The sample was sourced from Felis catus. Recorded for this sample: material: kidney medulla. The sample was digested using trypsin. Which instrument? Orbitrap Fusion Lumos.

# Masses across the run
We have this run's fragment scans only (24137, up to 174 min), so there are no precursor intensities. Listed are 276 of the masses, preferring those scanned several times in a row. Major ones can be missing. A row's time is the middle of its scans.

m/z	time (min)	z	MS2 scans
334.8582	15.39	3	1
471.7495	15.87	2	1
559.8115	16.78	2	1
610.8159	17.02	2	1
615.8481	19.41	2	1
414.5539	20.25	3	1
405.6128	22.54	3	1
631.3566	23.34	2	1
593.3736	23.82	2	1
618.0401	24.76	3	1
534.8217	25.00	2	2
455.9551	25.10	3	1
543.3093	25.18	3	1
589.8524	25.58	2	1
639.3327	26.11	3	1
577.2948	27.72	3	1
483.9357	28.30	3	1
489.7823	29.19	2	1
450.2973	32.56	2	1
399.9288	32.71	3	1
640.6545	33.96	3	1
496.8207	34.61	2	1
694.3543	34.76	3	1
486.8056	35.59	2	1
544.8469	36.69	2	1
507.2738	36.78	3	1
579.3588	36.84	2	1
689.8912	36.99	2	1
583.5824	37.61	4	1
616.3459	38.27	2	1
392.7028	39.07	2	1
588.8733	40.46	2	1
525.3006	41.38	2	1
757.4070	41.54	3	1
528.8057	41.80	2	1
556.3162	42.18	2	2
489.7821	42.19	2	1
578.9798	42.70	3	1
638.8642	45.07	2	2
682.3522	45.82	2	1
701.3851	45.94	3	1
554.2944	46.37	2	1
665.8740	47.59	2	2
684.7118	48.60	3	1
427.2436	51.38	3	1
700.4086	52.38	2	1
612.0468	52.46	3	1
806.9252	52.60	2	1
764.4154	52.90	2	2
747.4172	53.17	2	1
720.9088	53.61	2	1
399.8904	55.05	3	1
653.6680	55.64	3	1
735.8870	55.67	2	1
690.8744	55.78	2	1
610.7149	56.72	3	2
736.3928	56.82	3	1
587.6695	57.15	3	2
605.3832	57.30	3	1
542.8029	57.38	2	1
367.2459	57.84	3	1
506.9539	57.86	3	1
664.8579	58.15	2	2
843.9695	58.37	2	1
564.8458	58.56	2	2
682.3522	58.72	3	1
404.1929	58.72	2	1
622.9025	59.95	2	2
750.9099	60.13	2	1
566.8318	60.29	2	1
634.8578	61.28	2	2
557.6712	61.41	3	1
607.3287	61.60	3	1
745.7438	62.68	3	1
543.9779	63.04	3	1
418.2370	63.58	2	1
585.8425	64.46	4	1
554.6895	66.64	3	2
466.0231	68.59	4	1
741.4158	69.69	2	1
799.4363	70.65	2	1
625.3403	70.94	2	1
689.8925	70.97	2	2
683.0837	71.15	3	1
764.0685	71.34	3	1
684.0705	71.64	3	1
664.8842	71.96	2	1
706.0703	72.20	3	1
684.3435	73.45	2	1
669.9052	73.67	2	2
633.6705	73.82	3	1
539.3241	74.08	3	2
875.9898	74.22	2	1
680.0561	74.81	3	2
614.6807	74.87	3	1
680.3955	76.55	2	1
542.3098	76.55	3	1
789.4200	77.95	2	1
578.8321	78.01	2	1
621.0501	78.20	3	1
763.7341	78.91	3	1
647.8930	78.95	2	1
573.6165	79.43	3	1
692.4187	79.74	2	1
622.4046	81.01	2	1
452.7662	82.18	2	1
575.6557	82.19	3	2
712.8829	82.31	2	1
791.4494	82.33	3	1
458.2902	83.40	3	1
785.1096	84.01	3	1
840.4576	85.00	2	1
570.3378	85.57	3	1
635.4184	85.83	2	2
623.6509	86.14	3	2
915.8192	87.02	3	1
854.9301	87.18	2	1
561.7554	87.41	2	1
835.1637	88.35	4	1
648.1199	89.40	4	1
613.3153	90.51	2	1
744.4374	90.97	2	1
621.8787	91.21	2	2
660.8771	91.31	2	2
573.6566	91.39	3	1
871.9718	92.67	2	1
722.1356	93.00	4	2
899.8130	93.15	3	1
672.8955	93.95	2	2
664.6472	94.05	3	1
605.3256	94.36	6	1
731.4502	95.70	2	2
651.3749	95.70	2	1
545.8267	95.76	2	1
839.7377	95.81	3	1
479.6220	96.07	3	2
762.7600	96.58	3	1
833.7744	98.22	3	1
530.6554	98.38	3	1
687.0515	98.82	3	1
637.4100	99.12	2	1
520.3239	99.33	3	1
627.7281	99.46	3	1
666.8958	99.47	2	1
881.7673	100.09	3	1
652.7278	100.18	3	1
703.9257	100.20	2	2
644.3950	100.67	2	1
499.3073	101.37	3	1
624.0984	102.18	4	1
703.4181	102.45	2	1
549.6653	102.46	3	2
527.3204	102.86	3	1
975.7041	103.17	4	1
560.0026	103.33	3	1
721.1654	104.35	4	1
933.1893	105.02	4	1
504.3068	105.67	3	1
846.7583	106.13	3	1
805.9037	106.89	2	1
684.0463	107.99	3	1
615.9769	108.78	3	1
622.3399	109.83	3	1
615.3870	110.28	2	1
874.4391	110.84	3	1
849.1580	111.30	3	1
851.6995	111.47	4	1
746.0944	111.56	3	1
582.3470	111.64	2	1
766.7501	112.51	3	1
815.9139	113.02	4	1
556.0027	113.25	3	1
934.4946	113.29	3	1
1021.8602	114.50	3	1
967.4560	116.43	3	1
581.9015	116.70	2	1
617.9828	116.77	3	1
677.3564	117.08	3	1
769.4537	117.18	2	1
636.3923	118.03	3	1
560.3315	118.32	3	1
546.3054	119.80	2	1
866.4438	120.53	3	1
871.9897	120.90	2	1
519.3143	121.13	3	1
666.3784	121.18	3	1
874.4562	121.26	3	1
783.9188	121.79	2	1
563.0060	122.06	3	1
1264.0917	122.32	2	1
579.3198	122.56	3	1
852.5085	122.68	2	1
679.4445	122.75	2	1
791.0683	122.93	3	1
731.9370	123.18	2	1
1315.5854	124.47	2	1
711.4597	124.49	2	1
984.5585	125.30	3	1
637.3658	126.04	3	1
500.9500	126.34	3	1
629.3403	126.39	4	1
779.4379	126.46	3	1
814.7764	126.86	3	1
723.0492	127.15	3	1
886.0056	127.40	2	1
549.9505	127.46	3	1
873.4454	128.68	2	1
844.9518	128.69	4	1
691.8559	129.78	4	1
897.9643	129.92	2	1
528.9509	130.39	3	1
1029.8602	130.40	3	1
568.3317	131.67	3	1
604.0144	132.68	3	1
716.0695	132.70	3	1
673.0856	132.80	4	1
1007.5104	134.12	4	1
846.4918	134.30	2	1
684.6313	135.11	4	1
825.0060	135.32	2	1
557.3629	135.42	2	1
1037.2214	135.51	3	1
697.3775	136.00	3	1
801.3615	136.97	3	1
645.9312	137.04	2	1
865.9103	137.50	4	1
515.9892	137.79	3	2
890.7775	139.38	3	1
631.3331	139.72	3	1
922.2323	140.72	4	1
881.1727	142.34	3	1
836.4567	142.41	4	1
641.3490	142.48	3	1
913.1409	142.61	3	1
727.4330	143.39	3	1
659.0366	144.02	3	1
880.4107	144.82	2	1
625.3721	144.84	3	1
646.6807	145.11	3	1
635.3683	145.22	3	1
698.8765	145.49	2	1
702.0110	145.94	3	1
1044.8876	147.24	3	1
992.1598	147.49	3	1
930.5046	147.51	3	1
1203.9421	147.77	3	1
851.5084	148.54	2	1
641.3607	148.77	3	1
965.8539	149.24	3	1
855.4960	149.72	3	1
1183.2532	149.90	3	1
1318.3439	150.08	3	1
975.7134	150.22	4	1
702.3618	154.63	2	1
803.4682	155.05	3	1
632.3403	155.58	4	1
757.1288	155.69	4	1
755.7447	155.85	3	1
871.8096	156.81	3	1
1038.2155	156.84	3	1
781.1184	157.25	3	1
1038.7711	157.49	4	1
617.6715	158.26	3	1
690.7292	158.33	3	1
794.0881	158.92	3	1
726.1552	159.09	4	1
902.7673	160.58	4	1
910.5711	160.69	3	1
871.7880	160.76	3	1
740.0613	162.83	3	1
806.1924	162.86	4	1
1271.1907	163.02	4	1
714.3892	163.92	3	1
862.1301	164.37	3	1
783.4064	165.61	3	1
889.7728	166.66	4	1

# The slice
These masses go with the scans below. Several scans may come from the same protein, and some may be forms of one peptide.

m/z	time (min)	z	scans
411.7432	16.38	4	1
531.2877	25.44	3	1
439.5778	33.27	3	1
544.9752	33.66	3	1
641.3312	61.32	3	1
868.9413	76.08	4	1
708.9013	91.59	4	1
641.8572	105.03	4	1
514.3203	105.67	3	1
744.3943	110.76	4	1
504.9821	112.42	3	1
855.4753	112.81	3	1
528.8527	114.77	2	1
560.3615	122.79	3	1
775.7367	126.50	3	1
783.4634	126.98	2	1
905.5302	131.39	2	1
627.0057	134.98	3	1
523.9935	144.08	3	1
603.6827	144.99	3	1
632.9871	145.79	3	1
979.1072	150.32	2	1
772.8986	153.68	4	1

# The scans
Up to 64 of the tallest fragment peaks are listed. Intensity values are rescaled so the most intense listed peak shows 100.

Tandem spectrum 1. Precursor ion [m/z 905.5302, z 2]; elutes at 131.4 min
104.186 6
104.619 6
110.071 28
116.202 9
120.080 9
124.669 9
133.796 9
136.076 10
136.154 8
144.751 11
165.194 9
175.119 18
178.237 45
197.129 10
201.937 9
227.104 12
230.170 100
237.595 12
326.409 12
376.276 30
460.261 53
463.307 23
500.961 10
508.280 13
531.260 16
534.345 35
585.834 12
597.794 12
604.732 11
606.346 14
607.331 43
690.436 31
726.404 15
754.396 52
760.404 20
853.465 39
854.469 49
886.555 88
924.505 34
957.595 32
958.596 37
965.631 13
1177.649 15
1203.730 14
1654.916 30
Possible sequences:
1. [TMT6plex]-TEFFVAPVGVASK[TMT6plex] (very strong)
Annotation:
104.186 6 unknown
104.619 6 unknown
110.071 28 unknown
116.202 9 unknown
120.080 9 immonium F
124.669 9 unknown
133.796 9 unknown
136.076 10 unknown
136.154 8 unknown
144.751 11 unknown
165.194 9 unknown
175.119 18 unknown
178.237 45 unknown
197.129 10 internal PV
201.937 9 unknown
227.104 12 unknown
230.170 100 cleaved tag
237.595 12 unknown
326.409 12 unknown
376.276 30 y1
460.261 53 b2
463.307 23 y2
500.961 10 unknown
508.280 13 unknown
531.260 16 unknown
534.345 35 y3
585.834 12 unknown
597.794 12 unknown
604.732 11 unknown
606.346 14 unknown
607.331 43 b3
690.436 31 y5
726.404 15 a4
754.396 52 b4
760.404 20 unknown
853.465 39 b5
854.469 49 unknown
886.555 88 y7
924.505 34 b6
957.595 32 y8
958.596 37 y8 iso1
965.631 13 unknown
1177.649 15 b9
1203.730 14 y10
1654.916 30 unknown

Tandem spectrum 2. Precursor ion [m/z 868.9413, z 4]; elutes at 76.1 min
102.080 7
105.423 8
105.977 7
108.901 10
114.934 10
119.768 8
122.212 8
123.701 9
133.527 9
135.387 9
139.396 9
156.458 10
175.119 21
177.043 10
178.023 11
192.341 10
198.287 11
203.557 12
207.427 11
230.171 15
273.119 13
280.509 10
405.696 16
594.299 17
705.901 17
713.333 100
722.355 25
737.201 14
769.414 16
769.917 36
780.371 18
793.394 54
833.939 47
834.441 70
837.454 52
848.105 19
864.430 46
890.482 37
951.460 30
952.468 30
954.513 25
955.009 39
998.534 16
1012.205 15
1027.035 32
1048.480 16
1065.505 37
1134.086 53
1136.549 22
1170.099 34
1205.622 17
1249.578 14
Possible sequences:
1. RQGGQADPLQK[TMT6plex]EELQSGVDAANSAAQQYQR (strong)
Annotation:
102.080 7 unknown
105.423 8 unknown
105.977 7 unknown
108.901 10 unknown
114.934 10 unknown
119.768 8 unknown
122.212 8 unknown
123.701 9 unknown
133.527 9 unknown
135.387 9 unknown
139.396 9 unknown
156.458 10 unknown
175.119 21 y1
177.043 10 unknown
178.023 11 unknown
192.341 10 unknown
198.287 11 unknown
203.557 12 unknown
207.427 11 unknown
230.171 15 cleaved tag
273.119 13 internal QSG
280.509 10 unknown
405.696 16 b8++
594.299 17 y4
705.901 17 unknown
713.333 100 b7
722.355 25 y5
737.201 14 unknown
769.414 16 b12++
769.917 36 unknown
780.371 18 unknown
793.394 54 y6
833.939 47 b13++
834.441 70 b13++ iso1
837.454 52 unknown
848.105 19 unknown
864.430 46 y7
890.482 37 b14++
951.460 30 y8
952.468 30 y8 iso1
954.513 25 b15++
955.009 39 b15++ iso1
998.534 16 unknown
1012.205 15 unknown
1027.035 32 unknown
1048.480 16 y9-NH3
1065.505 37 y9
1134.086 53 unknown
1136.549 22 y10
1170.099 34 unknown
1205.622 17 unknown
1249.578 14 unknown

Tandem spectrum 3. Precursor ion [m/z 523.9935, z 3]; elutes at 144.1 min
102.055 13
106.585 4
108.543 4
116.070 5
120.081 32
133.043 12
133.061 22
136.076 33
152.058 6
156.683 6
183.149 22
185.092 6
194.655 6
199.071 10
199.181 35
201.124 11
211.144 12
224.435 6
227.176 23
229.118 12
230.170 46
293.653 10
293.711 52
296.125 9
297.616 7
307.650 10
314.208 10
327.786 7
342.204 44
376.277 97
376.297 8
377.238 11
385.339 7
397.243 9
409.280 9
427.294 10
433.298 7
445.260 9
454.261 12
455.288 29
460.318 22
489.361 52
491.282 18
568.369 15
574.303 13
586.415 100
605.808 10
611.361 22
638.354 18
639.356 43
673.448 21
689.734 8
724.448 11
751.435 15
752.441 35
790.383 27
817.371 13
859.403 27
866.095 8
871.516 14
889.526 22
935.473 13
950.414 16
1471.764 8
Possible sequences:
1. IILDLISESPIK[TMT6plex] (very strong)
Annotation:
102.055 13 immonium E
106.585 4 unknown
108.543 4 unknown
116.070 5 unknown
120.081 32 unknown
133.043 12 unknown
133.061 22 unknown
136.076 33 unknown
152.058 6 unknown
156.683 6 unknown
183.149 22 unknown
185.092 6 unknown
194.655 6 unknown
199.071 10 unknown
199.181 35 a2
201.124 11 unknown
211.144 12 unknown
224.435 6 unknown
227.176 23 b2
229.118 12 unknown
230.170 46 cleaved tag
293.653 10 unknown
293.711 52 y3++
296.125 9 unknown
297.616 7 unknown
307.650 10 unknown
314.208 10 internal LIS
327.786 7 unknown
342.204 44 internal ILD
376.277 97 y1
376.297 8 unknown
377.238 11 unknown
385.339 7 unknown
397.243 9 unknown
409.280 9 unknown
427.294 10 a4
433.298 7 unknown
445.260 9 y6++
454.261 12 unknown
455.288 29 b4
460.318 22 unknown
489.361 52 y2
491.282 18 unknown
568.369 15 b5
574.303 13 unknown
586.415 100 y3
605.808 10 unknown
611.361 22 unknown
638.354 18 unknown
639.356 43 unknown
673.448 21 y4
689.734 8 unknown
724.448 11 unknown
751.435 15 unknown
752.441 35 unknown
790.383 27 unknown
817.371 13 unknown
859.403 27 unknown
866.095 8 unknown
871.516 14 y6-H2O
889.526 22 y6
935.473 13 unknown
950.414 16 unknown
1471.764 8 unknown

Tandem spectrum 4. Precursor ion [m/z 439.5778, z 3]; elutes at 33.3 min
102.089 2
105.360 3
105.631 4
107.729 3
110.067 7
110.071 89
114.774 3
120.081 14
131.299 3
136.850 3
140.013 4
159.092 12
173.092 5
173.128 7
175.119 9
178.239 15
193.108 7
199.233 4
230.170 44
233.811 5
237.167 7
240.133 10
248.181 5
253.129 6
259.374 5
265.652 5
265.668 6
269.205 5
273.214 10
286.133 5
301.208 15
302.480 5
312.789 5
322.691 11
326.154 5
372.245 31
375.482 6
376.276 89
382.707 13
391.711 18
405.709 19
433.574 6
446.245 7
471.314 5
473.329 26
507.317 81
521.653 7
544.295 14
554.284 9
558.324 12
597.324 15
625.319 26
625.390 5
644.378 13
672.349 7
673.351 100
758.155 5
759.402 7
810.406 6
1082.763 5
Possible sequences:
1. [TMT6plex]-AAWDHMK[TMT6plex] (very strong)
Annotation:
102.089 2 unknown
105.360 3 unknown
105.631 4 unknown
107.729 3 unknown
110.067 7 unknown
110.071 89 immonium H
114.774 3 unknown
120.081 14 unknown
131.299 3 unknown
136.850 3 unknown
140.013 4 unknown
159.092 12 immonium W
173.092 5 unknown
173.128 7 unknown
175.119 9 unknown
178.239 15 unknown
193.108 7 unknown
199.233 4 unknown
230.170 44 cleaved tag
233.811 5 unknown
237.167 7 unknown
240.133 10 unknown
248.181 5 unknown
253.129 6 unknown
259.374 5 unknown
265.652 5 unknown
265.668 6 unknown
269.205 5 unknown
273.214 10 a1
286.133 5 unknown
301.208 15 b1
302.480 5 unknown
312.789 5 unknown
322.691 11 y3++
326.154 5 unknown
372.245 31 b2
375.482 6 unknown
376.276 89 y1
382.707 13 unknown
391.711 18 unknown
405.709 19 b5++
433.574 6 precursor-H2O+++
446.245 7 unknown
471.314 5 unknown
473.329 26 unknown
507.317 81 y2
521.653 7 unknown
544.295 14 unknown
554.284 9 unknown
558.324 12 b3
597.324 15 unknown
625.319 26 unknown
625.390 5 unknown
644.378 13 y3
672.349 7 unknown
673.351 100 b4
758.155 5 unknown
759.402 7 y4
810.406 6 b5
1082.763 5 unknown

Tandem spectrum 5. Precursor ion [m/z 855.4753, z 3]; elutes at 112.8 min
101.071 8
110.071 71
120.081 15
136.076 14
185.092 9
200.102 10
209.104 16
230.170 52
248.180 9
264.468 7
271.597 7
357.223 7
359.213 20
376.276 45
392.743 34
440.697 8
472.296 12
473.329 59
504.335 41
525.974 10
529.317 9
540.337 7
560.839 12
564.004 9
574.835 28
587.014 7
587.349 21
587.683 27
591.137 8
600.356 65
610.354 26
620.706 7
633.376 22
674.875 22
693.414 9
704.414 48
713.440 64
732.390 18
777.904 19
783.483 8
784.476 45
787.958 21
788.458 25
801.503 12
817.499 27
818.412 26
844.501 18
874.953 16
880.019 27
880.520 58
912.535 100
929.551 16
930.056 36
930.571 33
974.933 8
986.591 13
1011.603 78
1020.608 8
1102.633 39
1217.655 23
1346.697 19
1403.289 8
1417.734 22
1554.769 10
Possible sequences:
1. [TMT6plex]-EIGAIAQVHAENGDLIAEGAK[TMT6plex] (very strong)
Annotation:
101.071 8 immonium Q
110.071 71 immonium H
120.081 15 unknown
136.076 14 unknown
185.092 9 unknown
200.102 10 internal AQ
209.104 16 internal HA
230.170 52 cleaved tag
248.180 9 unknown
264.468 7 unknown
271.597 7 unknown
357.223 7 unknown
359.213 20 b1
376.276 45 y1
392.743 34 unknown
440.697 8 unknown
472.296 12 b2
473.329 59 unknown
504.335 41 y3
525.974 10 unknown
529.317 9 b3
540.337 7 unknown
560.839 12 unknown
564.004 9 unknown
574.835 28 b9++
587.014 7 unknown
587.349 21 unknown
587.683 27 unknown
591.137 8 unknown
600.356 65 b4
610.354 26 b10++
620.706 7 unknown
633.376 22 y4
674.875 22 b11++
693.414 9 unknown
704.414 48 y5
713.440 64 b5
732.390 18 unknown
777.904 19 unknown
783.483 8 unknown
784.476 45 b6
787.958 21 unknown
788.458 25 unknown
801.503 12 unknown
817.499 27 y6
818.412 26 unknown
844.501 18 unknown
874.953 16 unknown
880.019 27 unknown
880.520 58 unknown
912.535 100 b7
929.551 16 unknown
930.056 36 unknown
930.571 33 unknown
974.933 8 unknown
986.591 13 unknown
1011.603 78 b8
1020.608 8 unknown
1102.633 39 y9
1217.655 23 unknown
1346.697 19 unknown
1403.289 8 unknown
1417.734 22 unknown
1554.769 10 unknown

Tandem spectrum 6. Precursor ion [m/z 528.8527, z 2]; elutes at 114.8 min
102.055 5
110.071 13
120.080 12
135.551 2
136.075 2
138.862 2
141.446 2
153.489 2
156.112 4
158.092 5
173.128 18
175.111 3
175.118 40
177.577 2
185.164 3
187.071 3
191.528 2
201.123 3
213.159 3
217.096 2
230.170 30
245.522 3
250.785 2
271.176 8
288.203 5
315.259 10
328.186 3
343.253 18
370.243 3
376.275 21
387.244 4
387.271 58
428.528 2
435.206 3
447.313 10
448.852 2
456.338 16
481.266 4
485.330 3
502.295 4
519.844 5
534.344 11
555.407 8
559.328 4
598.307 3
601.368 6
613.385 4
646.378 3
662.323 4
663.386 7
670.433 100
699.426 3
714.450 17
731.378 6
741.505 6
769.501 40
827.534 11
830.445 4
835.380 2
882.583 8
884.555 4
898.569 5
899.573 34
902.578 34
Possible sequences:
1. [TMT6plex]-LIVDVIR (strong)
Annotation:
102.055 5 unknown
110.071 13 unknown
120.080 12 unknown
135.551 2 unknown
136.075 2 unknown
138.862 2 unknown
141.446 2 unknown
153.489 2 unknown
156.112 4 unknown
158.092 5 y1-NH3
173.128 18 unknown
175.111 3 unknown
175.118 40 y1
177.577 2 unknown
185.164 3 internal IV-CO
187.071 3 unknown
191.528 2 unknown
201.123 3 unknown
213.159 3 internal IV
217.096 2 unknown
230.170 30 cleaved tag
245.522 3 unknown
250.785 2 unknown
271.176 8 y2-NH3
288.203 5 y2
315.259 10 a1
328.186 3 internal IVD
343.253 18 b1
370.243 3 y3-NH3
376.275 21 unknown
387.244 4 unknown
387.271 58 y3
428.528 2 unknown
435.206 3 unknown
447.313 10 unknown
448.852 2 unknown
456.338 16 b2
481.266 4 unknown
485.330 3 unknown
502.295 4 y4
519.844 5 precursor-H2O++
534.344 11 unknown
555.407 8 b3
559.328 4 unknown
598.307 3 unknown
601.368 6 y5
613.385 4 unknown
646.378 3 unknown
662.323 4 unknown
663.386 7 unknown
670.433 100 b4
699.426 3 unknown
714.450 17 y6
731.378 6 unknown
741.505 6 a5
769.501 40 b5
827.534 11 unknown
830.445 4 unknown
835.380 2 unknown
882.583 8 b6
884.555 4 unknown
898.569 5 unknown
899.573 34 unknown
902.578 34 unknown

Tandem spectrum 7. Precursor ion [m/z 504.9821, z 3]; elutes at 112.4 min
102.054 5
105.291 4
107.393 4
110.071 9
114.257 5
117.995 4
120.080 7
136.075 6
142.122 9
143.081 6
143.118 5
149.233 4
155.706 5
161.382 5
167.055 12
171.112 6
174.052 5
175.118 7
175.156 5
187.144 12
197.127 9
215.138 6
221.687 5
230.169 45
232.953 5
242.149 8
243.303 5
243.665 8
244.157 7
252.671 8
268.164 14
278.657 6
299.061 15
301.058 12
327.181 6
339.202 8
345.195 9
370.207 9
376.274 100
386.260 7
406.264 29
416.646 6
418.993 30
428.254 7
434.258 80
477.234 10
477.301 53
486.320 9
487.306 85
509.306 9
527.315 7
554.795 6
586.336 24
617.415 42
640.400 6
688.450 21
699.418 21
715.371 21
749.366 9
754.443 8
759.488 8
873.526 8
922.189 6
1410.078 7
Possible sequences:
1. LTAVAAINAAIQK[TMT6plex] (very strong)
Annotation:
102.054 5 unknown
105.291 4 unknown
107.393 4 unknown
110.071 9 unknown
114.257 5 unknown
117.995 4 unknown
120.080 7 unknown
136.075 6 unknown
142.122 9 unknown
143.081 6 unknown
143.118 5 unknown
149.233 4 unknown
155.706 5 unknown
161.382 5 unknown
167.055 12 unknown
171.112 6 unknown
174.052 5 unknown
175.118 7 unknown
175.156 5 unknown
187.144 12 a2
197.127 9 b2-H2O
215.138 6 b2
221.687 5 unknown
230.169 45 cleaved tag
232.953 5 unknown
242.149 8 internal AVA
243.303 5 unknown
243.665 8 unknown
244.157 7 y2-NH3++
252.671 8 y2++
268.164 14 b3-H2O
278.657 6 unknown
299.061 15 unknown
301.058 12 unknown
327.181 6 unknown
339.202 8 unknown
345.195 9 unknown
370.207 9 internal AAIN
376.274 100 y1
386.260 7 unknown
406.264 29 unknown
416.646 6 unknown
418.993 30 unknown
428.254 7 unknown
434.258 80 unknown
477.234 10 unknown
477.301 53 unknown
486.320 9 y2-H2O
487.306 85 y2-NH3
509.306 9 b6-H2O
527.315 7 b6
554.795 6 unknown
586.336 24 unknown
617.415 42 y3
640.400 6 b7
688.450 21 y4
699.418 21 unknown
715.371 21 unknown
749.366 9 unknown
754.443 8 b8
759.488 8 y5
873.526 8 y6
922.189 6 unknown
1410.078 7 unknown

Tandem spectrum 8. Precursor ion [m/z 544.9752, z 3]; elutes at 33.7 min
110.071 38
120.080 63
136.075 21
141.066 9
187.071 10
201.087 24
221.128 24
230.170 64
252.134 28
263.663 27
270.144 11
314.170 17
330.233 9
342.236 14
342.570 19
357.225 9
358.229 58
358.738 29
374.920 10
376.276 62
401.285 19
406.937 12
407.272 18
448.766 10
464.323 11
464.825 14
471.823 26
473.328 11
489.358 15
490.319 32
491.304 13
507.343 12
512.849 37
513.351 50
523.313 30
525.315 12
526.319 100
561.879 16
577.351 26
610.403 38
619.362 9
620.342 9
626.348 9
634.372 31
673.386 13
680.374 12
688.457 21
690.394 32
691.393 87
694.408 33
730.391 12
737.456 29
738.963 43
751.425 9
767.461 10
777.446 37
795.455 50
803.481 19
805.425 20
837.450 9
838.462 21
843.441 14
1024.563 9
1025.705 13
Possible sequences:
1. [TMT6plex]-QPAPATFGGSNK[TMT6plex] (very strong)
Annotation:
110.071 38 unknown
120.080 63 immonium F
136.075 21 unknown
141.066 9 unknown
187.071 10 unknown
201.087 24 unknown
221.128 24 unknown
230.170 64 cleaved tag
252.134 28 internal PAT-H2O
263.663 27 unknown
270.144 11 internal PAT
314.170 17 unknown
330.233 9 a1
342.236 14 unknown
342.570 19 unknown
357.225 9 unknown
358.229 58 b1
358.738 29 unknown
374.920 10 unknown
376.276 62 y1
401.285 19 unknown
406.937 12 unknown
407.272 18 unknown
448.766 10 unknown
464.323 11 unknown
464.825 14 unknown
471.823 26 unknown
473.328 11 unknown
489.358 15 unknown
490.319 32 y2
491.304 13 unknown
507.343 12 unknown
512.849 37 unknown
513.351 50 unknown
523.313 30 unknown
525.315 12 unknown
526.319 100 b3
561.879 16 unknown
577.351 26 y3
610.403 38 unknown
619.362 9 unknown
620.342 9 unknown
626.348 9 unknown
634.372 31 y4
673.386 13 y5-H2O
680.374 12 unknown
688.457 21 unknown
690.394 32 unknown
691.393 87 y5
694.408 33 b5
730.391 12 unknown
737.456 29 unknown
738.963 43 unknown
751.425 9 unknown
767.461 10 a6
777.446 37 b6-H2O
795.455 50 b6
803.481 19 unknown
805.425 20 unknown
837.450 9 unknown
838.462 21 y6
843.441 14 unknown
1024.563 9 unknown
1025.705 13 unknown

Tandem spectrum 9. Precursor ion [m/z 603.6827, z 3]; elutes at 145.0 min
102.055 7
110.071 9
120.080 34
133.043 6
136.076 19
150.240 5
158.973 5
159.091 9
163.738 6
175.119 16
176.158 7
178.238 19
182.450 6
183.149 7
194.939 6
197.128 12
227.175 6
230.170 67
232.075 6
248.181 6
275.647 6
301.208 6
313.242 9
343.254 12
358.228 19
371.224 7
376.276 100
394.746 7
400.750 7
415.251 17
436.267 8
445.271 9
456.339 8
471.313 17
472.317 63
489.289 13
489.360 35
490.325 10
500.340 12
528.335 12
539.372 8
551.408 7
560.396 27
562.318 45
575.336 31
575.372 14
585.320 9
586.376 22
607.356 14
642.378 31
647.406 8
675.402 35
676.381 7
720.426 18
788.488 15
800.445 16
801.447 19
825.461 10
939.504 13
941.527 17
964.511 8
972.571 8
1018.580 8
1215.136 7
Possible sequences:
1. [TMT6plex]-FANILTEAC[Carbamidomethyl]ALK[TMT6plex] (very strong)
Annotation:
102.055 7 immonium E
110.071 9 unknown
120.080 34 immonium F
133.043 6 immonium C(cam)
136.076 19 unknown
150.240 5 unknown
158.973 5 unknown
159.091 9 unknown
163.738 6 unknown
175.119 16 unknown
176.158 7 unknown
178.238 19 unknown
182.450 6 unknown
183.149 7 unknown
194.939 6 unknown
197.128 12 unknown
227.175 6 unknown
230.170 67 cleaved tag
232.075 6 unknown
248.181 6 unknown
275.647 6 unknown
301.208 6 unknown
313.242 9 unknown
343.254 12 unknown
358.228 19 unknown
371.224 7 unknown
376.276 100 y1
394.746 7 unknown
400.750 7 unknown
415.251 17 unknown
436.267 8 unknown
445.271 9 unknown
456.339 8 unknown
471.313 17 unknown
472.317 63 unknown
489.289 13 unknown
489.360 35 y2
490.325 10 unknown
500.340 12 unknown
528.335 12 unknown
539.372 8 unknown
551.408 7 unknown
560.396 27 y3
562.318 45 b3
575.336 31 unknown
575.372 14 unknown
585.320 9 unknown
586.376 22 unknown
607.356 14 unknown
642.378 31 unknown
647.406 8 a4
675.402 35 b4
676.381 7 unknown
720.426 18 y4
788.488 15 b5
800.445 16 unknown
801.447 19 unknown
825.461 10 unknown
939.504 13 unknown
941.527 17 unknown
964.511 8 unknown
972.571 8 unknown
1018.580 8 b7
1215.136 7 unknown
Likely also present: [TMT6plex]-ANINVENAFFTLAR (3+, m/z 603.67): y1 175.119, b2 415.251, b3 528.335, y5 607.356, b4 642.378, y7 825.461, y8 939.504

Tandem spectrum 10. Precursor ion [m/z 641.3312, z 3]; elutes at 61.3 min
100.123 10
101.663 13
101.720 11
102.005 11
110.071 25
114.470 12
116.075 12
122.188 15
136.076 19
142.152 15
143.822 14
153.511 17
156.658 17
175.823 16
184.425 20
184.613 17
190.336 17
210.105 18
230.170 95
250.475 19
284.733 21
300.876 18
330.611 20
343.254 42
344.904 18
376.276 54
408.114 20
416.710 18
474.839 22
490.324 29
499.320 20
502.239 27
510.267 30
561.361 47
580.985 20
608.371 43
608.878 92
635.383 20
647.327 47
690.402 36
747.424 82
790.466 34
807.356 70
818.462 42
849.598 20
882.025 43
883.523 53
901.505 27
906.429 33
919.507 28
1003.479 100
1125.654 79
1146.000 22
Possible sequences:
1. [TMT6plex]-LFAEGATPVC[Carbamidomethyl]HAYRT (very strong)
Annotation:
100.123 10 unknown
101.663 13 unknown
101.720 11 unknown
102.005 11 unknown
110.071 25 immonium H
114.470 12 unknown
116.075 12 unknown
122.188 15 unknown
136.076 19 immonium Y
142.152 15 unknown
143.822 14 unknown
153.511 17 unknown
156.658 17 unknown
175.823 16 unknown
184.425 20 unknown
184.613 17 unknown
190.336 17 unknown
210.105 18 unknown
230.170 95 cleaved tag
250.475 19 unknown
284.733 21 unknown
300.876 18 unknown
330.611 20 unknown
343.254 42 b1
344.904 18 unknown
376.276 54 unknown
408.114 20 unknown
416.710 18 unknown
474.839 22 unknown
490.324 29 b2
499.320 20 unknown
502.239 27 y8++
510.267 30 y4
561.361 47 b3
580.985 20 unknown
608.371 43 unknown
608.878 92 unknown
635.383 20 unknown
647.327 47 y5
690.402 36 b4
747.424 82 b5
790.466 34 a6
807.356 70 y6
818.462 42 b6
849.598 20 unknown
882.025 43 unknown
883.523 53 unknown
901.505 27 b7-H2O
906.429 33 y7
919.507 28 b7
1003.479 100 y8
1125.654 79 unknown
1146.000 22 unknown

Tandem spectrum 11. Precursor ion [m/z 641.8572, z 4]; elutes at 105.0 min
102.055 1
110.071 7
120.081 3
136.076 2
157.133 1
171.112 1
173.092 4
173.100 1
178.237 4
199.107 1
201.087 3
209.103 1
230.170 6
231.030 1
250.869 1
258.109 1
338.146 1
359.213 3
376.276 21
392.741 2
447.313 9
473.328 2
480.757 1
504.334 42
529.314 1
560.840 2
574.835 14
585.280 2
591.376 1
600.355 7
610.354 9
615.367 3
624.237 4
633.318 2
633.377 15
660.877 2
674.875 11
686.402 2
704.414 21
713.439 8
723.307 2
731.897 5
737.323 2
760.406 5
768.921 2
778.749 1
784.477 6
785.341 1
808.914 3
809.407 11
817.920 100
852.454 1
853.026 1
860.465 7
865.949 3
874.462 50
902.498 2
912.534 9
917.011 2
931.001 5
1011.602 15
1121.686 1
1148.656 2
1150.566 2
The same neutral mass as scan 5, at another charge, but 8 min earlier. The peaks in common include that scan's b8, b9++, b10++, b11++, y1, y3, y4 and y5.
Possible sequences:
1. [TMT6plex]-EIGAIAQVHAENGDLIAEGAK[TMT6plex] (very strong)
Annotation:
102.055 1 immonium E
110.071 7 immonium H
120.081 3 unknown
136.076 2 unknown
157.133 1 unknown
171.112 1 internal IG
173.092 4 internal AE-CO
173.100 1 unknown
178.237 4 unknown
199.107 1 unknown
201.087 3 internal AE
209.103 1 internal HA
230.170 6 cleaved tag
231.030 1 unknown
250.869 1 unknown
258.109 1 internal AEG
338.146 1 internal HAE
359.213 3 b1
376.276 21 y1
392.741 2 unknown
447.313 9 y2
473.328 2 unknown
480.757 1 unknown
504.334 42 y3
529.314 1 b3
560.840 2 unknown
574.835 14 b9++
585.280 2 unknown
591.376 1 unknown
600.355 7 b4
610.354 9 b10++
615.367 3 y4-H2O
624.237 4 unknown
633.318 2 unknown
633.377 15 y4
660.877 2 unknown
674.875 11 b11++
686.402 2 y5-H2O
704.414 21 y5
713.439 8 b5
723.307 2 unknown
731.897 5 b12++
737.323 2 unknown
760.406 5 b13++
768.921 2 unknown
778.749 1 unknown
784.477 6 b6
785.341 1 unknown
808.914 3 b14-H2O++
809.407 11 b14-NH3++
817.920 100 b14++
852.454 1 unknown
853.026 1 unknown
860.465 7 unknown
865.949 3 b15-NH3++
874.462 50 b15++
902.498 2 unknown
912.534 9 b7
917.011 2 unknown
931.001 5 b16++
1011.602 15 b8
1121.686 1 unknown
1148.656 2 b9
1150.566 2 unknown

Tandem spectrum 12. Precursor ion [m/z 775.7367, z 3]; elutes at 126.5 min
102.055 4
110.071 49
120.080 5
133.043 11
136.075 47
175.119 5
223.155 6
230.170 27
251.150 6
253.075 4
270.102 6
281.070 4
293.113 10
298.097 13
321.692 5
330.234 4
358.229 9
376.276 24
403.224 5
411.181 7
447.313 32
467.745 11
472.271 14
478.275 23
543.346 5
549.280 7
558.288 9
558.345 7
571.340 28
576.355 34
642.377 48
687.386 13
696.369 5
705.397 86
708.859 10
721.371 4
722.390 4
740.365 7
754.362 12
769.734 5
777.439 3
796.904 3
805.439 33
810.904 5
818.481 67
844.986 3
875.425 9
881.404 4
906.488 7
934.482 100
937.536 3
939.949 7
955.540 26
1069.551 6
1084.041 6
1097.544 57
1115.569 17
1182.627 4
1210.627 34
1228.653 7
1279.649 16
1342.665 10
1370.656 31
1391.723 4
Possible sequences:
1. [TMT6plex]-QNVAYEYLC[Carbamidomethyl]HLEEAK[TMT6plex] (very strong)
Annotation:
102.055 4 immonium E
110.071 49 immonium H
120.080 5 unknown
133.043 11 immonium C(cam)
136.075 47 immonium Y
175.119 5 unknown
223.155 6 internal HL-CO
230.170 27 cleaved tag
251.150 6 internal HL
253.075 4 unknown
270.102 6 internal C[Carbamidomethyl]H-CO
281.070 4 unknown
293.113 10 internal YE
298.097 13 internal C[Carbamidomethyl]H
321.692 5 unknown
330.234 4 a1
358.229 9 b1
376.276 24 y1
403.224 5 unknown
411.181 7 internal LC[Carbamidomethyl]H
447.313 32 y2
467.745 11 unknown
472.271 14 b2
478.275 23 y6++
543.346 5 a3
549.280 7 y7-H2O++
558.288 9 y7++
558.345 7 y3-H2O
571.340 28 b3
576.355 34 y3
642.377 48 b4
687.386 13 y4-H2O
696.369 5 y9++
705.397 86 y4
708.859 10 unknown
721.371 4 unknown
722.390 4 unknown
740.365 7 unknown
754.362 12 b10++
769.734 5 precursor-H2O+++
777.439 3 unknown
796.904 3 unknown
805.439 33 b5
810.904 5 b11++
818.481 67 y5
844.986 3 unknown
875.425 9 b12++
881.404 4 unknown
906.488 7 a6
934.482 100 b6
937.536 3 y6-H2O
939.949 7 b13++
955.540 26 y6
1069.551 6 a7
1084.041 6 unknown
1097.544 57 b7
1115.569 17 y7
1182.627 4 a8
1210.627 34 b8
1228.653 7 y8
1279.649 16 unknown
1342.665 10 a9
1370.656 31 b9
1391.723 4 y9

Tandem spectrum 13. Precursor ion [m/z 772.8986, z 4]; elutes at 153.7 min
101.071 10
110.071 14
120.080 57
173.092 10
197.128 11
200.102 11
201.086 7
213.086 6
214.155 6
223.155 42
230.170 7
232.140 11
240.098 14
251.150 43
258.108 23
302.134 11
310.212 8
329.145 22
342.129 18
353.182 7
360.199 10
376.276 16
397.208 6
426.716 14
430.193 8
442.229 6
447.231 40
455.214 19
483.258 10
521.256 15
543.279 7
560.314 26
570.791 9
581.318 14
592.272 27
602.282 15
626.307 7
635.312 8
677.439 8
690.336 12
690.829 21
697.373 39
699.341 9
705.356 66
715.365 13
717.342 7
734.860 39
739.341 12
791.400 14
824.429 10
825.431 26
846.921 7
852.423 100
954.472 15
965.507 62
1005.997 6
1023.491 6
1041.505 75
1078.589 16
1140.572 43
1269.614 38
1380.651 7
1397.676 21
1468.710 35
Possible sequences: no reliable match

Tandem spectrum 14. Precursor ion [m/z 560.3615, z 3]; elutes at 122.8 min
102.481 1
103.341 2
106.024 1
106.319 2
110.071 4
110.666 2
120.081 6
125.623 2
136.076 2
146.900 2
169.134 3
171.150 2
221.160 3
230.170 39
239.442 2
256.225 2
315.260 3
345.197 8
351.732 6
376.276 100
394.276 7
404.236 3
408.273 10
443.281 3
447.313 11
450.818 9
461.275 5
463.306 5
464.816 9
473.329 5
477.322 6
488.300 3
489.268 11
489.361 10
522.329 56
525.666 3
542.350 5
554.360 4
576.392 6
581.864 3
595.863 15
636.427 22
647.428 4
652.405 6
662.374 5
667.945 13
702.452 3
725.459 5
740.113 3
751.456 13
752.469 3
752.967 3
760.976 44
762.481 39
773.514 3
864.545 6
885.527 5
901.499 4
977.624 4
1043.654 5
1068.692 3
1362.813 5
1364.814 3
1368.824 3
Possible sequences:
1. [TMT6plex]-DK[TMT6plex]LLDFIK[TMT6plex] (very strong)
Annotation:
102.481 1 unknown
103.341 2 unknown
106.024 1 unknown
106.319 2 unknown
110.071 4 unknown
110.666 2 unknown
120.081 6 immonium F
125.623 2 unknown
136.076 2 unknown
146.900 2 unknown
169.134 3 unknown
171.150 2 unknown
221.160 3 unknown
230.170 39 cleaved tag
239.442 2 unknown
256.225 2 unknown
315.260 3 unknown
345.197 8 b1
351.732 6 b2++
376.276 100 y1
394.276 7 unknown
404.236 3 unknown
408.273 10 b3++
443.281 3 unknown
447.313 11 unknown
450.818 9 unknown
461.275 5 unknown
463.306 5 unknown
464.816 9 b4++
473.329 5 unknown
477.322 6 unknown
488.300 3 unknown
489.268 11 internal LLDF
489.361 10 y2
522.329 56 b5++
525.666 3 unknown
542.350 5 unknown
554.360 4 precursor-H2O+++
576.392 6 unknown
581.864 3 unknown
595.863 15 b6++
636.427 22 y3
647.428 4 unknown
652.405 6 b7++
662.374 5 unknown
667.945 13 y7++
702.452 3 b2
725.459 5 unknown
740.113 3 unknown
751.456 13 y4
752.469 3 unknown
752.967 3 unknown
760.976 44 unknown
762.481 39 unknown
773.514 3 unknown
864.545 6 y5
885.527 5 unknown
901.499 4 unknown
977.624 4 y6
1043.654 5 b5
1068.692 3 unknown
1362.813 5 unknown
1364.814 3 unknown
1368.824 3 unknown

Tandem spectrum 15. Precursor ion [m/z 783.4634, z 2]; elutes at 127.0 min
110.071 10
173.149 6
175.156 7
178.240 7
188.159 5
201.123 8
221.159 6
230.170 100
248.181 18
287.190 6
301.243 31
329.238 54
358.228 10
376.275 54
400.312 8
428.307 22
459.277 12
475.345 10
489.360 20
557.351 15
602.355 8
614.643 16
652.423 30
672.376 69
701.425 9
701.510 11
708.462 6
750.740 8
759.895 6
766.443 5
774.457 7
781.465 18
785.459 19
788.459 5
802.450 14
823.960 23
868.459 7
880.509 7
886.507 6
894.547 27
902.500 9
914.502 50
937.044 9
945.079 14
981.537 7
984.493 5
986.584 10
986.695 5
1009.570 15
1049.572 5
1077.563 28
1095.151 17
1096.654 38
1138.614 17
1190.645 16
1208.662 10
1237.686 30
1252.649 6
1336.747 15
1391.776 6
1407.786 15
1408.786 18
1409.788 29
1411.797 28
Possible sequences:
1. [TMT6plex]-VVEDIEYLK[TMT6plex] (very strong)
Annotation:
110.071 10 unknown
173.149 6 unknown
175.156 7 unknown
178.240 7 unknown
188.159 5 unknown
201.123 8 unknown
221.159 6 unknown
230.170 100 cleaved tag
248.181 18 unknown
287.190 6 unknown
301.243 31 a1
329.238 54 b1
358.228 10 unknown
376.275 54 y1
400.312 8 a2
428.307 22 b2
459.277 12 unknown
475.345 10 unknown
489.360 20 y2
557.351 15 b3
602.355 8 unknown
614.643 16 unknown
652.423 30 y3
672.376 69 b4
701.425 9 unknown
701.510 11 unknown
708.462 6 unknown
750.740 8 unknown
759.895 6 unknown
766.443 5 unknown
774.457 7 precursor-H2O++
781.465 18 y4
785.459 19 b5
788.459 5 unknown
802.450 14 unknown
823.960 23 unknown
868.459 7 unknown
880.509 7 unknown
886.507 6 a6
894.547 27 y5
902.500 9 unknown
914.502 50 b6
937.044 9 unknown
945.079 14 unknown
981.537 7 unknown
984.493 5 unknown
986.584 10 unknown
986.695 5 unknown
1009.570 15 y6
1049.572 5 a7
1077.563 28 b7
1095.151 17 unknown
1096.654 38 unknown
1138.614 17 y7
1190.645 16 b8
1208.662 10 unknown
1237.686 30 y8
1252.649 6 unknown
1336.747 15 unknown
1391.776 6 unknown
1407.786 15 unknown
1408.786 18 unknown
1409.788 29 unknown
1411.797 28 unknown

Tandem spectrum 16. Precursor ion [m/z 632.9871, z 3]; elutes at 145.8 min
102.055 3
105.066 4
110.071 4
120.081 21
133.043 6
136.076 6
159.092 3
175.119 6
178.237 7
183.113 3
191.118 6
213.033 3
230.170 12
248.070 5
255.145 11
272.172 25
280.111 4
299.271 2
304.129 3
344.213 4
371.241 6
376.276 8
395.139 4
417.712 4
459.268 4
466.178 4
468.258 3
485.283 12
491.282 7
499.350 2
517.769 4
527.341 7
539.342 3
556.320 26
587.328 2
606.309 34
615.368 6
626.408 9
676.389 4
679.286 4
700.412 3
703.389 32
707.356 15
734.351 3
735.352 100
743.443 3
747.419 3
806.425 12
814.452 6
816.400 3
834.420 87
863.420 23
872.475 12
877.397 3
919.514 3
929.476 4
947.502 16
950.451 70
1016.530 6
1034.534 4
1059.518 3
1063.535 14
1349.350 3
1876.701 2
Possible sequences:
1. [TMT6plex]-NFDEVISC[Carbamidomethyl]FANVPR (very strong)
Annotation:
102.055 3 immonium E
105.066 4 unknown
110.071 4 unknown
120.081 21 immonium F
133.043 6 immonium C(cam)
136.076 6 unknown
159.092 3 unknown
175.119 6 y1
178.237 7 unknown
183.113 3 unknown
191.118 6 unknown
213.033 3 unknown
230.170 12 cleaved tag
248.070 5 internal SC[Carbamidomethyl]
255.145 11 y2-NH3
272.172 25 y2
280.111 4 unknown
299.271 2 unknown
304.129 3 unknown
344.213 4 b1
371.241 6 y3
376.276 8 unknown
395.139 4 internal SC[Carbamidomethyl]F
417.712 4 unknown
459.268 4 unknown
466.178 4 internal SC[Carbamidomethyl]FA
468.258 3 y4-NH3
485.283 12 y4
491.282 7 b2
499.350 2 unknown
517.769 4 unknown
527.341 7 unknown
539.342 3 unknown
556.320 26 y5
587.328 2 unknown
606.309 34 b3
615.368 6 unknown
626.408 9 unknown
676.389 4 unknown
679.286 4 unknown
700.412 3 unknown
703.389 32 y6
707.356 15 a4
734.351 3 unknown
735.352 100 b4
743.443 3 unknown
747.419 3 unknown
806.425 12 a5
814.452 6 unknown
816.400 3 unknown
834.420 87 b5
863.420 23 y7
872.475 12 unknown
877.397 3 unknown
919.514 3 a6
929.476 4 unknown
947.502 16 b6
950.451 70 y8
1016.530 6 b7-H2O
1034.534 4 b7
1059.518 3 unknown
1063.535 14 y9
1349.350 3 unknown
1876.701 2 unknown

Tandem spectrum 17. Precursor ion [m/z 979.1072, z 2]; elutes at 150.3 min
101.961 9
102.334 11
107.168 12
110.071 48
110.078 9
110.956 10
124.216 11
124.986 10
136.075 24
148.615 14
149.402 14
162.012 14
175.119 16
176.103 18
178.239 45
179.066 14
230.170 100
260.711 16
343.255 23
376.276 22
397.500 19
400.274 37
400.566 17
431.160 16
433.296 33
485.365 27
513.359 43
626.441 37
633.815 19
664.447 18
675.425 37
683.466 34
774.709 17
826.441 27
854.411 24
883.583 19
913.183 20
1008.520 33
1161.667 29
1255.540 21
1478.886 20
Possible sequences:
1. [TMT6plex]-LGLLGLSNTIALEGK[TMT6plex] (very strong)
Annotation:
101.961 9 unknown
102.334 11 unknown
107.168 12 unknown
110.071 48 unknown
110.078 9 unknown
110.956 10 unknown
124.216 11 unknown
124.986 10 unknown
136.075 24 unknown
148.615 14 unknown
149.402 14 unknown
162.012 14 unknown
175.119 16 unknown
176.103 18 unknown
178.239 45 unknown
179.066 14 unknown
230.170 100 cleaved tag
260.711 16 unknown
343.255 23 b1
376.276 22 y1
397.500 19 unknown
400.274 37 b2
400.566 17 unknown
431.160 16 unknown
433.296 33 y2
485.365 27 a3
513.359 43 b3
626.441 37 b4
633.815 19 unknown
664.447 18 unknown
675.425 37 y4
683.466 34 b5
774.709 17 unknown
826.441 27 unknown
854.411 24 unknown
883.583 19 b7
913.183 20 unknown
1008.520 33 unknown
1161.667 29 y9
1255.540 21 unknown
1478.886 20 unknown

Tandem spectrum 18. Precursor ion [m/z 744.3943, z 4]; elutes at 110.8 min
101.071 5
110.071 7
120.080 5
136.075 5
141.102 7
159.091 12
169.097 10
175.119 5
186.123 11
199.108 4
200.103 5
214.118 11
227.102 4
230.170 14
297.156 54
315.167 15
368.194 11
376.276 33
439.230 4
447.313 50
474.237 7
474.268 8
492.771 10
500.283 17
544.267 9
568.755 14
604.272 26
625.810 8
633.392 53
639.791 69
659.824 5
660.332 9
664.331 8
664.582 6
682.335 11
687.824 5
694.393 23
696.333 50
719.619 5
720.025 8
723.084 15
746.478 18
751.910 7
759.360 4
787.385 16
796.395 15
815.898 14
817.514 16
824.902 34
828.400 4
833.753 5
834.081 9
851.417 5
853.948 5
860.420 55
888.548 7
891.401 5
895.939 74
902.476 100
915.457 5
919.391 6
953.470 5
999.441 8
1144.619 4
Possible sequences:
1. [TMT6plex]-EDC[Carbamidomethyl]PGPNHAALVTGAAPAQAALWAK[TMT6plex] (very strong)
Annotation:
101.071 5 immonium Q
110.071 7 immonium H
120.080 5 unknown
136.075 5 unknown
141.102 7 internal AP-CO
159.091 12 immonium W
169.097 10 internal AP
175.119 5 unknown
186.123 11 unknown
199.108 4 unknown
200.103 5 internal AQ
214.118 11 unknown
227.102 4 unknown
230.170 14 cleaved tag
297.156 54 internal PAQ
315.167 15 unknown
368.194 11 internal APAQ
376.276 33 y1
439.230 4 internal PAQAA
447.313 50 y2
474.237 7 b2
474.268 8 unknown
492.771 10 unknown
500.283 17 unknown
544.267 9 unknown
568.755 14 b8++
604.272 26 b9++
625.810 8 unknown
633.392 53 y3
639.791 69 b10++
659.824 5 unknown
660.332 9 unknown
664.331 8 unknown
664.582 6 unknown
682.335 11 unknown
687.824 5 b11-NH3++
694.393 23 unknown
696.333 50 b11++
719.619 5 unknown
720.025 8 unknown
723.084 15 unknown
746.478 18 y4
751.910 7 unknown
759.360 4 unknown
787.385 16 b13-H2O++
796.395 15 b13++
815.898 14 b14-H2O++
817.514 16 y5
824.902 34 b14++
828.400 4 unknown
833.753 5 unknown
834.081 9 unknown
851.417 5 b15-H2O++
853.948 5 unknown
860.420 55 b15++
888.548 7 y6
891.401 5 unknown
895.939 74 b16++
902.476 100 unknown
915.457 5 unknown
919.391 6 unknown
953.470 5 unknown
999.441 8 b7
1144.619 4 unknown

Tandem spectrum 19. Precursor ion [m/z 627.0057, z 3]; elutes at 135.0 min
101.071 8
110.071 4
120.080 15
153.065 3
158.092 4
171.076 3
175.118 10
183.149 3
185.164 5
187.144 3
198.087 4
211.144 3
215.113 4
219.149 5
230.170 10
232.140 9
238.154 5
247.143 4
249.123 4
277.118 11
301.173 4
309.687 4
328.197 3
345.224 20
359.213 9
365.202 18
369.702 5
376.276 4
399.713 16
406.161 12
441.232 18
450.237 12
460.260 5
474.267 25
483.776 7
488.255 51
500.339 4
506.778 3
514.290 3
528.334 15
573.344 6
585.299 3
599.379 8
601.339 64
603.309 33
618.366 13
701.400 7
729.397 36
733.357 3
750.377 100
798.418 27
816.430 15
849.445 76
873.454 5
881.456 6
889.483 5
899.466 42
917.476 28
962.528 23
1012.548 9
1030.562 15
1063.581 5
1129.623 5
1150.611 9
Possible sequences:
1. [TMT6plex]-EELQSTLVFEEIGR (very strong)
Annotation:
101.071 8 immonium Q
110.071 4 unknown
120.080 15 immonium F
153.065 3 unknown
158.092 4 y1-NH3
171.076 3 unknown
175.118 10 y1
183.149 3 unknown
185.164 5 unknown
187.144 3 unknown
198.087 4 unknown
211.144 3 unknown
215.113 4 y2-NH3
219.149 5 internal VF-CO
230.170 10 cleaved tag
232.140 9 y2
238.154 5 unknown
247.143 4 internal VF
249.123 4 internal FE-CO
277.118 11 internal FE
301.173 4 unknown
309.687 4 unknown
328.197 3 y3-NH3
345.224 20 y3
359.213 9 b1
365.202 18 unknown
369.702 5 unknown
376.276 4 unknown
399.713 16 unknown
406.161 12 internal FEE
441.232 18 unknown
450.237 12 unknown
460.260 5 a2
474.267 25 y4
483.776 7 unknown
488.255 51 b2
500.339 4 unknown
506.778 3 unknown
514.290 3 unknown
528.334 15 unknown
573.344 6 a3
585.299 3 y5-H2O
599.379 8 unknown
601.339 64 b3
603.309 33 y5
618.366 13 unknown
701.400 7 a4
729.397 36 b4
733.357 3 y6-NH3
750.377 100 y6
798.418 27 b5-H2O
816.430 15 b5
849.445 76 y7
873.454 5 unknown
881.456 6 unknown
889.483 5 a6
899.466 42 b6-H2O
917.476 28 b6
962.528 23 y8
1012.548 9 b7-H2O
1030.562 15 b7
1063.581 5 y9
1129.623 5 b8
1150.611 9 y10

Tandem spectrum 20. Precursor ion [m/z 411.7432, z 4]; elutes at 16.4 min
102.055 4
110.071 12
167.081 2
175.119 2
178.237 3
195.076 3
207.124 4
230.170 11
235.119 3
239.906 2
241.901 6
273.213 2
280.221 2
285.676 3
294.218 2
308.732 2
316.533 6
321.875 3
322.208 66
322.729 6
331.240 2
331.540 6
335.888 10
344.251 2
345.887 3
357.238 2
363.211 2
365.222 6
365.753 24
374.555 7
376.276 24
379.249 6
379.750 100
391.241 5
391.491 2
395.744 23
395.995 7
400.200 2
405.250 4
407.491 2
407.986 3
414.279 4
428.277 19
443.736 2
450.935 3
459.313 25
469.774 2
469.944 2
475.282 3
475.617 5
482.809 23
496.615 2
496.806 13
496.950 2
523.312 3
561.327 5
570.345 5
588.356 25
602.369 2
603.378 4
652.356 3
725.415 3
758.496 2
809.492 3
Possible sequences:
1. [TMT6plex]-K[TMT6plex]GNPHEM[Oxidation]K[TMT6plex] (very strong)
Annotation:
102.055 4 immonium E
110.071 12 immonium H
167.081 2 unknown
175.119 2 unknown
178.237 3 unknown
195.076 3 unknown
207.124 4 unknown
230.170 11 cleaved tag
235.119 3 unknown
239.906 2 unknown
241.901 6 unknown
273.213 2 unknown
280.221 2 unknown
285.676 3 unknown
294.218 2 b1++
308.732 2 unknown
316.533 6 unknown
321.875 3 unknown
322.208 66 unknown
322.729 6 b2++
331.240 2 unknown
331.540 6 b5+++
335.888 10 unknown
344.251 2 unknown
345.887 3 unknown
357.238 2 unknown
363.211 2 unknown
365.222 6 unknown
365.753 24 unknown
374.555 7 b6+++
376.276 24 y1
379.249 6 unknown
379.750 100 b3++
391.241 5 unknown
391.491 2 unknown
395.744 23 precursor-CH4SO++++
395.995 7 precursor-CH4SO++++ iso1
400.200 2 unknown
405.250 4 unknown
407.491 2 precursor-NH3++++
407.986 3 unknown
414.279 4 unknown
428.277 19 b4++
443.736 2 y5++
450.935 3 unknown
459.313 25 y2-CH4SO
469.774 2 unknown
469.944 2 unknown
475.282 3 unknown
475.617 5 unknown
482.809 23 unknown
496.615 2 unknown
496.806 13 b5++
496.950 2 unknown
523.312 3 y2
561.327 5 b6++
570.345 5 unknown
588.356 25 y3-CH4SO
602.369 2 unknown
603.378 4 unknown
652.356 3 y3
725.415 3 y4-CH4SO
758.496 2 b3
809.492 3 unknown

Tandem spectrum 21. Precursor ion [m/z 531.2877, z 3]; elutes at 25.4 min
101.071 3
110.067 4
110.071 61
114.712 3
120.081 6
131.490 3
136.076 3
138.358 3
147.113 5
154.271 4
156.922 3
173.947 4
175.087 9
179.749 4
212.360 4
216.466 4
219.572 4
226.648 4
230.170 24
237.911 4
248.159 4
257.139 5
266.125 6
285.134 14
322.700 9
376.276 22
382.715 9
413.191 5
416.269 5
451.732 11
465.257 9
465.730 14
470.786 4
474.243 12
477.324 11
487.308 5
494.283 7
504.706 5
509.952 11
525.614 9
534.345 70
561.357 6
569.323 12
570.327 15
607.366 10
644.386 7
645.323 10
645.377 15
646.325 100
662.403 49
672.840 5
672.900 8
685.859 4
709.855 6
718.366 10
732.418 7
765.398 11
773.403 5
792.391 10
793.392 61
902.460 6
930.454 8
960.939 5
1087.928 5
Possible sequences:
1. [TMT6plex]-SVDDFHQGTK[TMT6plex] (very strong)
Annotation:
101.071 3 immonium Q
110.067 4 unknown
110.071 61 immonium H
114.712 3 unknown
120.081 6 immonium F
131.490 3 unknown
136.076 3 unknown
138.358 3 unknown
147.113 5 unknown
154.271 4 unknown
156.922 3 unknown
173.947 4 unknown
175.087 9 unknown
179.749 4 unknown
212.360 4 unknown
216.466 4 unknown
219.572 4 unknown
226.648 4 unknown
230.170 24 cleaved tag
237.911 4 unknown
248.159 4 unknown
257.139 5 internal FH-CO
266.125 6 internal HQ
285.134 14 internal FH
322.700 9 y4-H2O++
376.276 22 y1
382.715 9 unknown
413.191 5 internal FHQ
416.269 5 b2
451.732 11 unknown
465.257 9 y6-NH3++
465.730 14 b6++
470.786 4 unknown
474.243 12 unknown
477.324 11 y2
487.308 5 unknown
494.283 7 unknown
504.706 5 unknown
509.952 11 unknown
525.614 9 precursor-NH3+++
534.345 70 y3
561.357 6 unknown
569.323 12 unknown
570.327 15 unknown
607.366 10 unknown
644.386 7 unknown
645.323 10 unknown
645.377 15 y4-NH3
646.325 100 b4
662.403 49 y4
672.840 5 unknown
672.900 8 unknown
685.859 4 unknown
709.855 6 unknown
718.366 10 unknown
732.418 7 unknown
765.398 11 a5
773.403 5 unknown
792.391 10 unknown
793.392 61 b5
902.460 6 a6
930.454 8 b6
960.939 5 unknown
1087.928 5 unknown

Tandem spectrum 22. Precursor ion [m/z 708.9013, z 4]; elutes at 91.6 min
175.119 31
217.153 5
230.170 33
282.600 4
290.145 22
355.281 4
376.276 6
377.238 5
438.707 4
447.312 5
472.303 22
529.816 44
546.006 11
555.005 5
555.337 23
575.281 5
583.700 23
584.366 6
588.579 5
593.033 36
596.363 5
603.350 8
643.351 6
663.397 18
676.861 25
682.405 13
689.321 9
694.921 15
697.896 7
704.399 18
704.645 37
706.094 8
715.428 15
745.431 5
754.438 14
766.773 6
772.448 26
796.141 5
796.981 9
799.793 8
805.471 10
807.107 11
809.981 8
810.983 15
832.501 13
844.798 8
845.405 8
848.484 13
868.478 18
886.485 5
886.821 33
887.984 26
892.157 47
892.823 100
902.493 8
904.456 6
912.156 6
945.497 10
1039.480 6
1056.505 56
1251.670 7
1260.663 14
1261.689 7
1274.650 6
Possible sequences:
1. [TMT6plex]-ALGK[TMT6plex]DDFTK[TMT6plex]IPNGVNGVEDR (very strong)
Annotation:
175.119 31 y1
217.153 5 unknown
230.170 33 cleaved tag
282.600 4 unknown
290.145 22 y2
355.281 4 unknown
376.276 6 unknown
377.238 5 unknown
438.707 4 unknown
447.312 5 unknown
472.303 22 b5++
529.816 44 b6++
546.006 11 unknown
555.005 5 unknown
555.337 23 b9+++
575.281 5 y5
583.700 23 unknown
584.366 6 unknown
588.579 5 unknown
593.033 36 b10+++
596.363 5 unknown
603.350 8 b7++
643.351 6 unknown
663.397 18 b12+++
676.861 25 unknown
682.405 13 b13+++
689.321 9 y6
694.921 15 unknown
697.896 7 unknown
704.399 18 precursor-H2O++++
704.645 37 precursor-NH3++++
706.094 8 unknown
715.428 15 b14+++
745.431 5 unknown
754.438 14 unknown
766.773 6 unknown
772.448 26 b16+++
796.141 5 unknown
796.981 9 unknown
799.793 8 unknown
805.471 10 b17+++
807.107 11 y18+++
809.981 8 unknown
810.983 15 unknown
832.501 13 b9++
844.798 8 y19+++
845.405 8 y8
848.484 13 b18+++
868.478 18 unknown
886.485 5 unknown
886.821 33 b19+++
887.984 26 y14++
892.157 47 unknown
892.823 100 unknown
902.493 8 unknown
904.456 6 unknown
912.156 6 unknown
945.497 10 y15++
1039.480 6 y10-NH3
1056.505 56 y10
1251.670 7 unknown
1260.663 14 unknown
1261.689 7 unknown
1274.650 6 unknown

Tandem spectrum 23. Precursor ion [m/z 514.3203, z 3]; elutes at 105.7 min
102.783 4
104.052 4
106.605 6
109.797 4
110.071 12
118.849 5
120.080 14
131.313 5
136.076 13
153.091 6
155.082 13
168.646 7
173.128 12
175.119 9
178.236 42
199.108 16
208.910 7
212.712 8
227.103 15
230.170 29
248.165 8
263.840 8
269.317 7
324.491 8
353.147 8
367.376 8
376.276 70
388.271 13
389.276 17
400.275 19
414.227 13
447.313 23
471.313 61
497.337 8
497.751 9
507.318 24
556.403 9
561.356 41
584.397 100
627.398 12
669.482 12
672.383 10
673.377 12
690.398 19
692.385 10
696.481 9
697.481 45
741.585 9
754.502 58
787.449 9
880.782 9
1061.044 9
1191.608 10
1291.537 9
Possible sequences:
1. [TMT6plex]-GLALLGPENAK[TMT6plex] (very strong)
Annotation:
102.783 4 unknown
104.052 4 unknown
106.605 6 unknown
109.797 4 unknown
110.071 12 unknown
118.849 5 unknown
120.080 14 unknown
131.313 5 unknown
136.076 13 unknown
153.091 6 unknown
155.082 13 internal GP
168.646 7 unknown
173.128 12 unknown
175.119 9 unknown
178.236 42 unknown
199.108 16 internal PE-CO
208.910 7 unknown
212.712 8 unknown
227.103 15 internal PE
230.170 29 cleaved tag
248.165 8 unknown
263.840 8 unknown
269.317 7 unknown
324.491 8 unknown
353.147 8 unknown
367.376 8 unknown
376.276 70 y1
388.271 13 unknown
389.276 17 unknown
400.275 19 b2
414.227 13 y6-NH3++
447.313 23 y2
471.313 61 b3
497.337 8 unknown
497.751 9 unknown
507.318 24 unknown
556.403 9 a4
561.356 41 y3
584.397 100 b4
627.398 12 unknown
669.482 12 a5
672.383 10 y4-H2O
673.377 12 y4-NH3
690.398 19 y4
692.385 10 unknown
696.481 9 unknown
697.481 45 b5
741.585 9 unknown
754.502 58 b6
787.449 9 y5
880.782 9 unknown
1061.044 9 unknown
1191.608 10 unknown
1291.537 9 unknown

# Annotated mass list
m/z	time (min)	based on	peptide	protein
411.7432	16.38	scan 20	[TMT6plex]-K[TMT6plex]GNPHEM[Oxidation]K[TMT6plex]	NDUFA10
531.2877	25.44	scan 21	[TMT6plex]-SVDDFHQGTK[TMT6plex]	DPYS
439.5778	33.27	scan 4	[TMT6plex]-AAWDHMK[TMT6plex]	HSD17B4
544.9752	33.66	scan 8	[TMT6plex]-QPAPATFGGSNK[TMT6plex]	MAP4
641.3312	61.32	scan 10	[TMT6plex]-LFAEGATPVC[Carbamidomethyl]HAYRT	QPRT
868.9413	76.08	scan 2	RQGGQADPLQK[TMT6plex]EELQSGVDAANSAAQQYQR	IQGAP1
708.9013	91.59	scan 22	[TMT6plex]-ALGK[TMT6plex]DDFTK[TMT6plex]IPNGVNGVEDR	DPYS
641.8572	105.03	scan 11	[TMT6plex]-EIGAIAQVHAENGDLIAEGAK[TMT6plex]	DPYS
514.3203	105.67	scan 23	[TMT6plex]-GLALLGPENAK[TMT6plex]	PITRM1
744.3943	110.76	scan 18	[TMT6plex]-EDC[Carbamidomethyl]PGPNHAALVTGAAPAQAALWAK[TMT6plex]	QPRT
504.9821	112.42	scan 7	LTAVAAINAAIQK[TMT6plex]	IQGAP1
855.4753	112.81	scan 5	[TMT6plex]-EIGAIAQVHAENGDLIAEGAK[TMT6plex]	DPYS
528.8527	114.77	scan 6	[TMT6plex]-LIVDVIR	IQGAP1
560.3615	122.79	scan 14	[TMT6plex]-DK[TMT6plex]LLDFIK[TMT6plex]	P4HB
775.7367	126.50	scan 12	[TMT6plex]-QNVAYEYLC[Carbamidomethyl]HLEEAK[TMT6plex]	IQGAP1
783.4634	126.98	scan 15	[TMT6plex]-VVEDIEYLK[TMT6plex]	NDUFA10
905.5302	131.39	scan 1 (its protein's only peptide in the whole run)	[TMT6plex]-TEFFVAPVGVASK[TMT6plex]	LAD1 (rests on one peptide)
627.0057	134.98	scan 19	[TMT6plex]-EELQSTLVFEEIGR	HSD17B4
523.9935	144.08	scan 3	IILDLISESPIK[TMT6plex]	HNRNPK
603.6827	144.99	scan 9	[TMT6plex]-FANILTEAC[Carbamidomethyl]ALK[TMT6plex]	ACSM3
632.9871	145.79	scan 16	[TMT6plex]-NFDEVISC[Carbamidomethyl]FANVPR	ACACB
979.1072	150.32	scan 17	[TMT6plex]-LGLLGLSNTIALEGK[TMT6plex]	HSD17B4
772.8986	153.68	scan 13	unassigned	-

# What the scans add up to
- Scans 2, 6, 7 and 12: 4 peptides of IQ motif containing GTPase activating protein 1 (IQGAP1, A0ABI7Y4J9). These scans cover residues 37-51, 358-387, 389-401 and 1391-1397 of its 1657 residues.
- Scans 4, 17 and 19: 3 peptides of Ketoreductase domain-containing protein (HSD17B4, A0ABI7YJ45). These scans cover residues 133-139, 169-183 and 596-609 of its 712 residues.
- Scans 5, 11, 21 and 22: 3 peptides of Dihydropyrimidinase (DPYS, I4DDA6). These scans cover residues 79-88, 184-204 and 336-355 of its 519 residues.
- Scans 10 and 18: 2 peptides of Nicotinate-nucleotide pyrophosphorylase [carboxylating] (QPRT, A0ABI8AAB2). These scans cover residues 30-54 and 290-304 of its 304 residues.
- Scans 15 and 20: 2 peptides of NADH dehydrogenase [ubiquinone] 1 alpha subcomplex subunit 10, mitochondrial (NDUFA10, A0ABI7X5N5). These scans cover residues 221-228 and 269-277 of its 455 residues.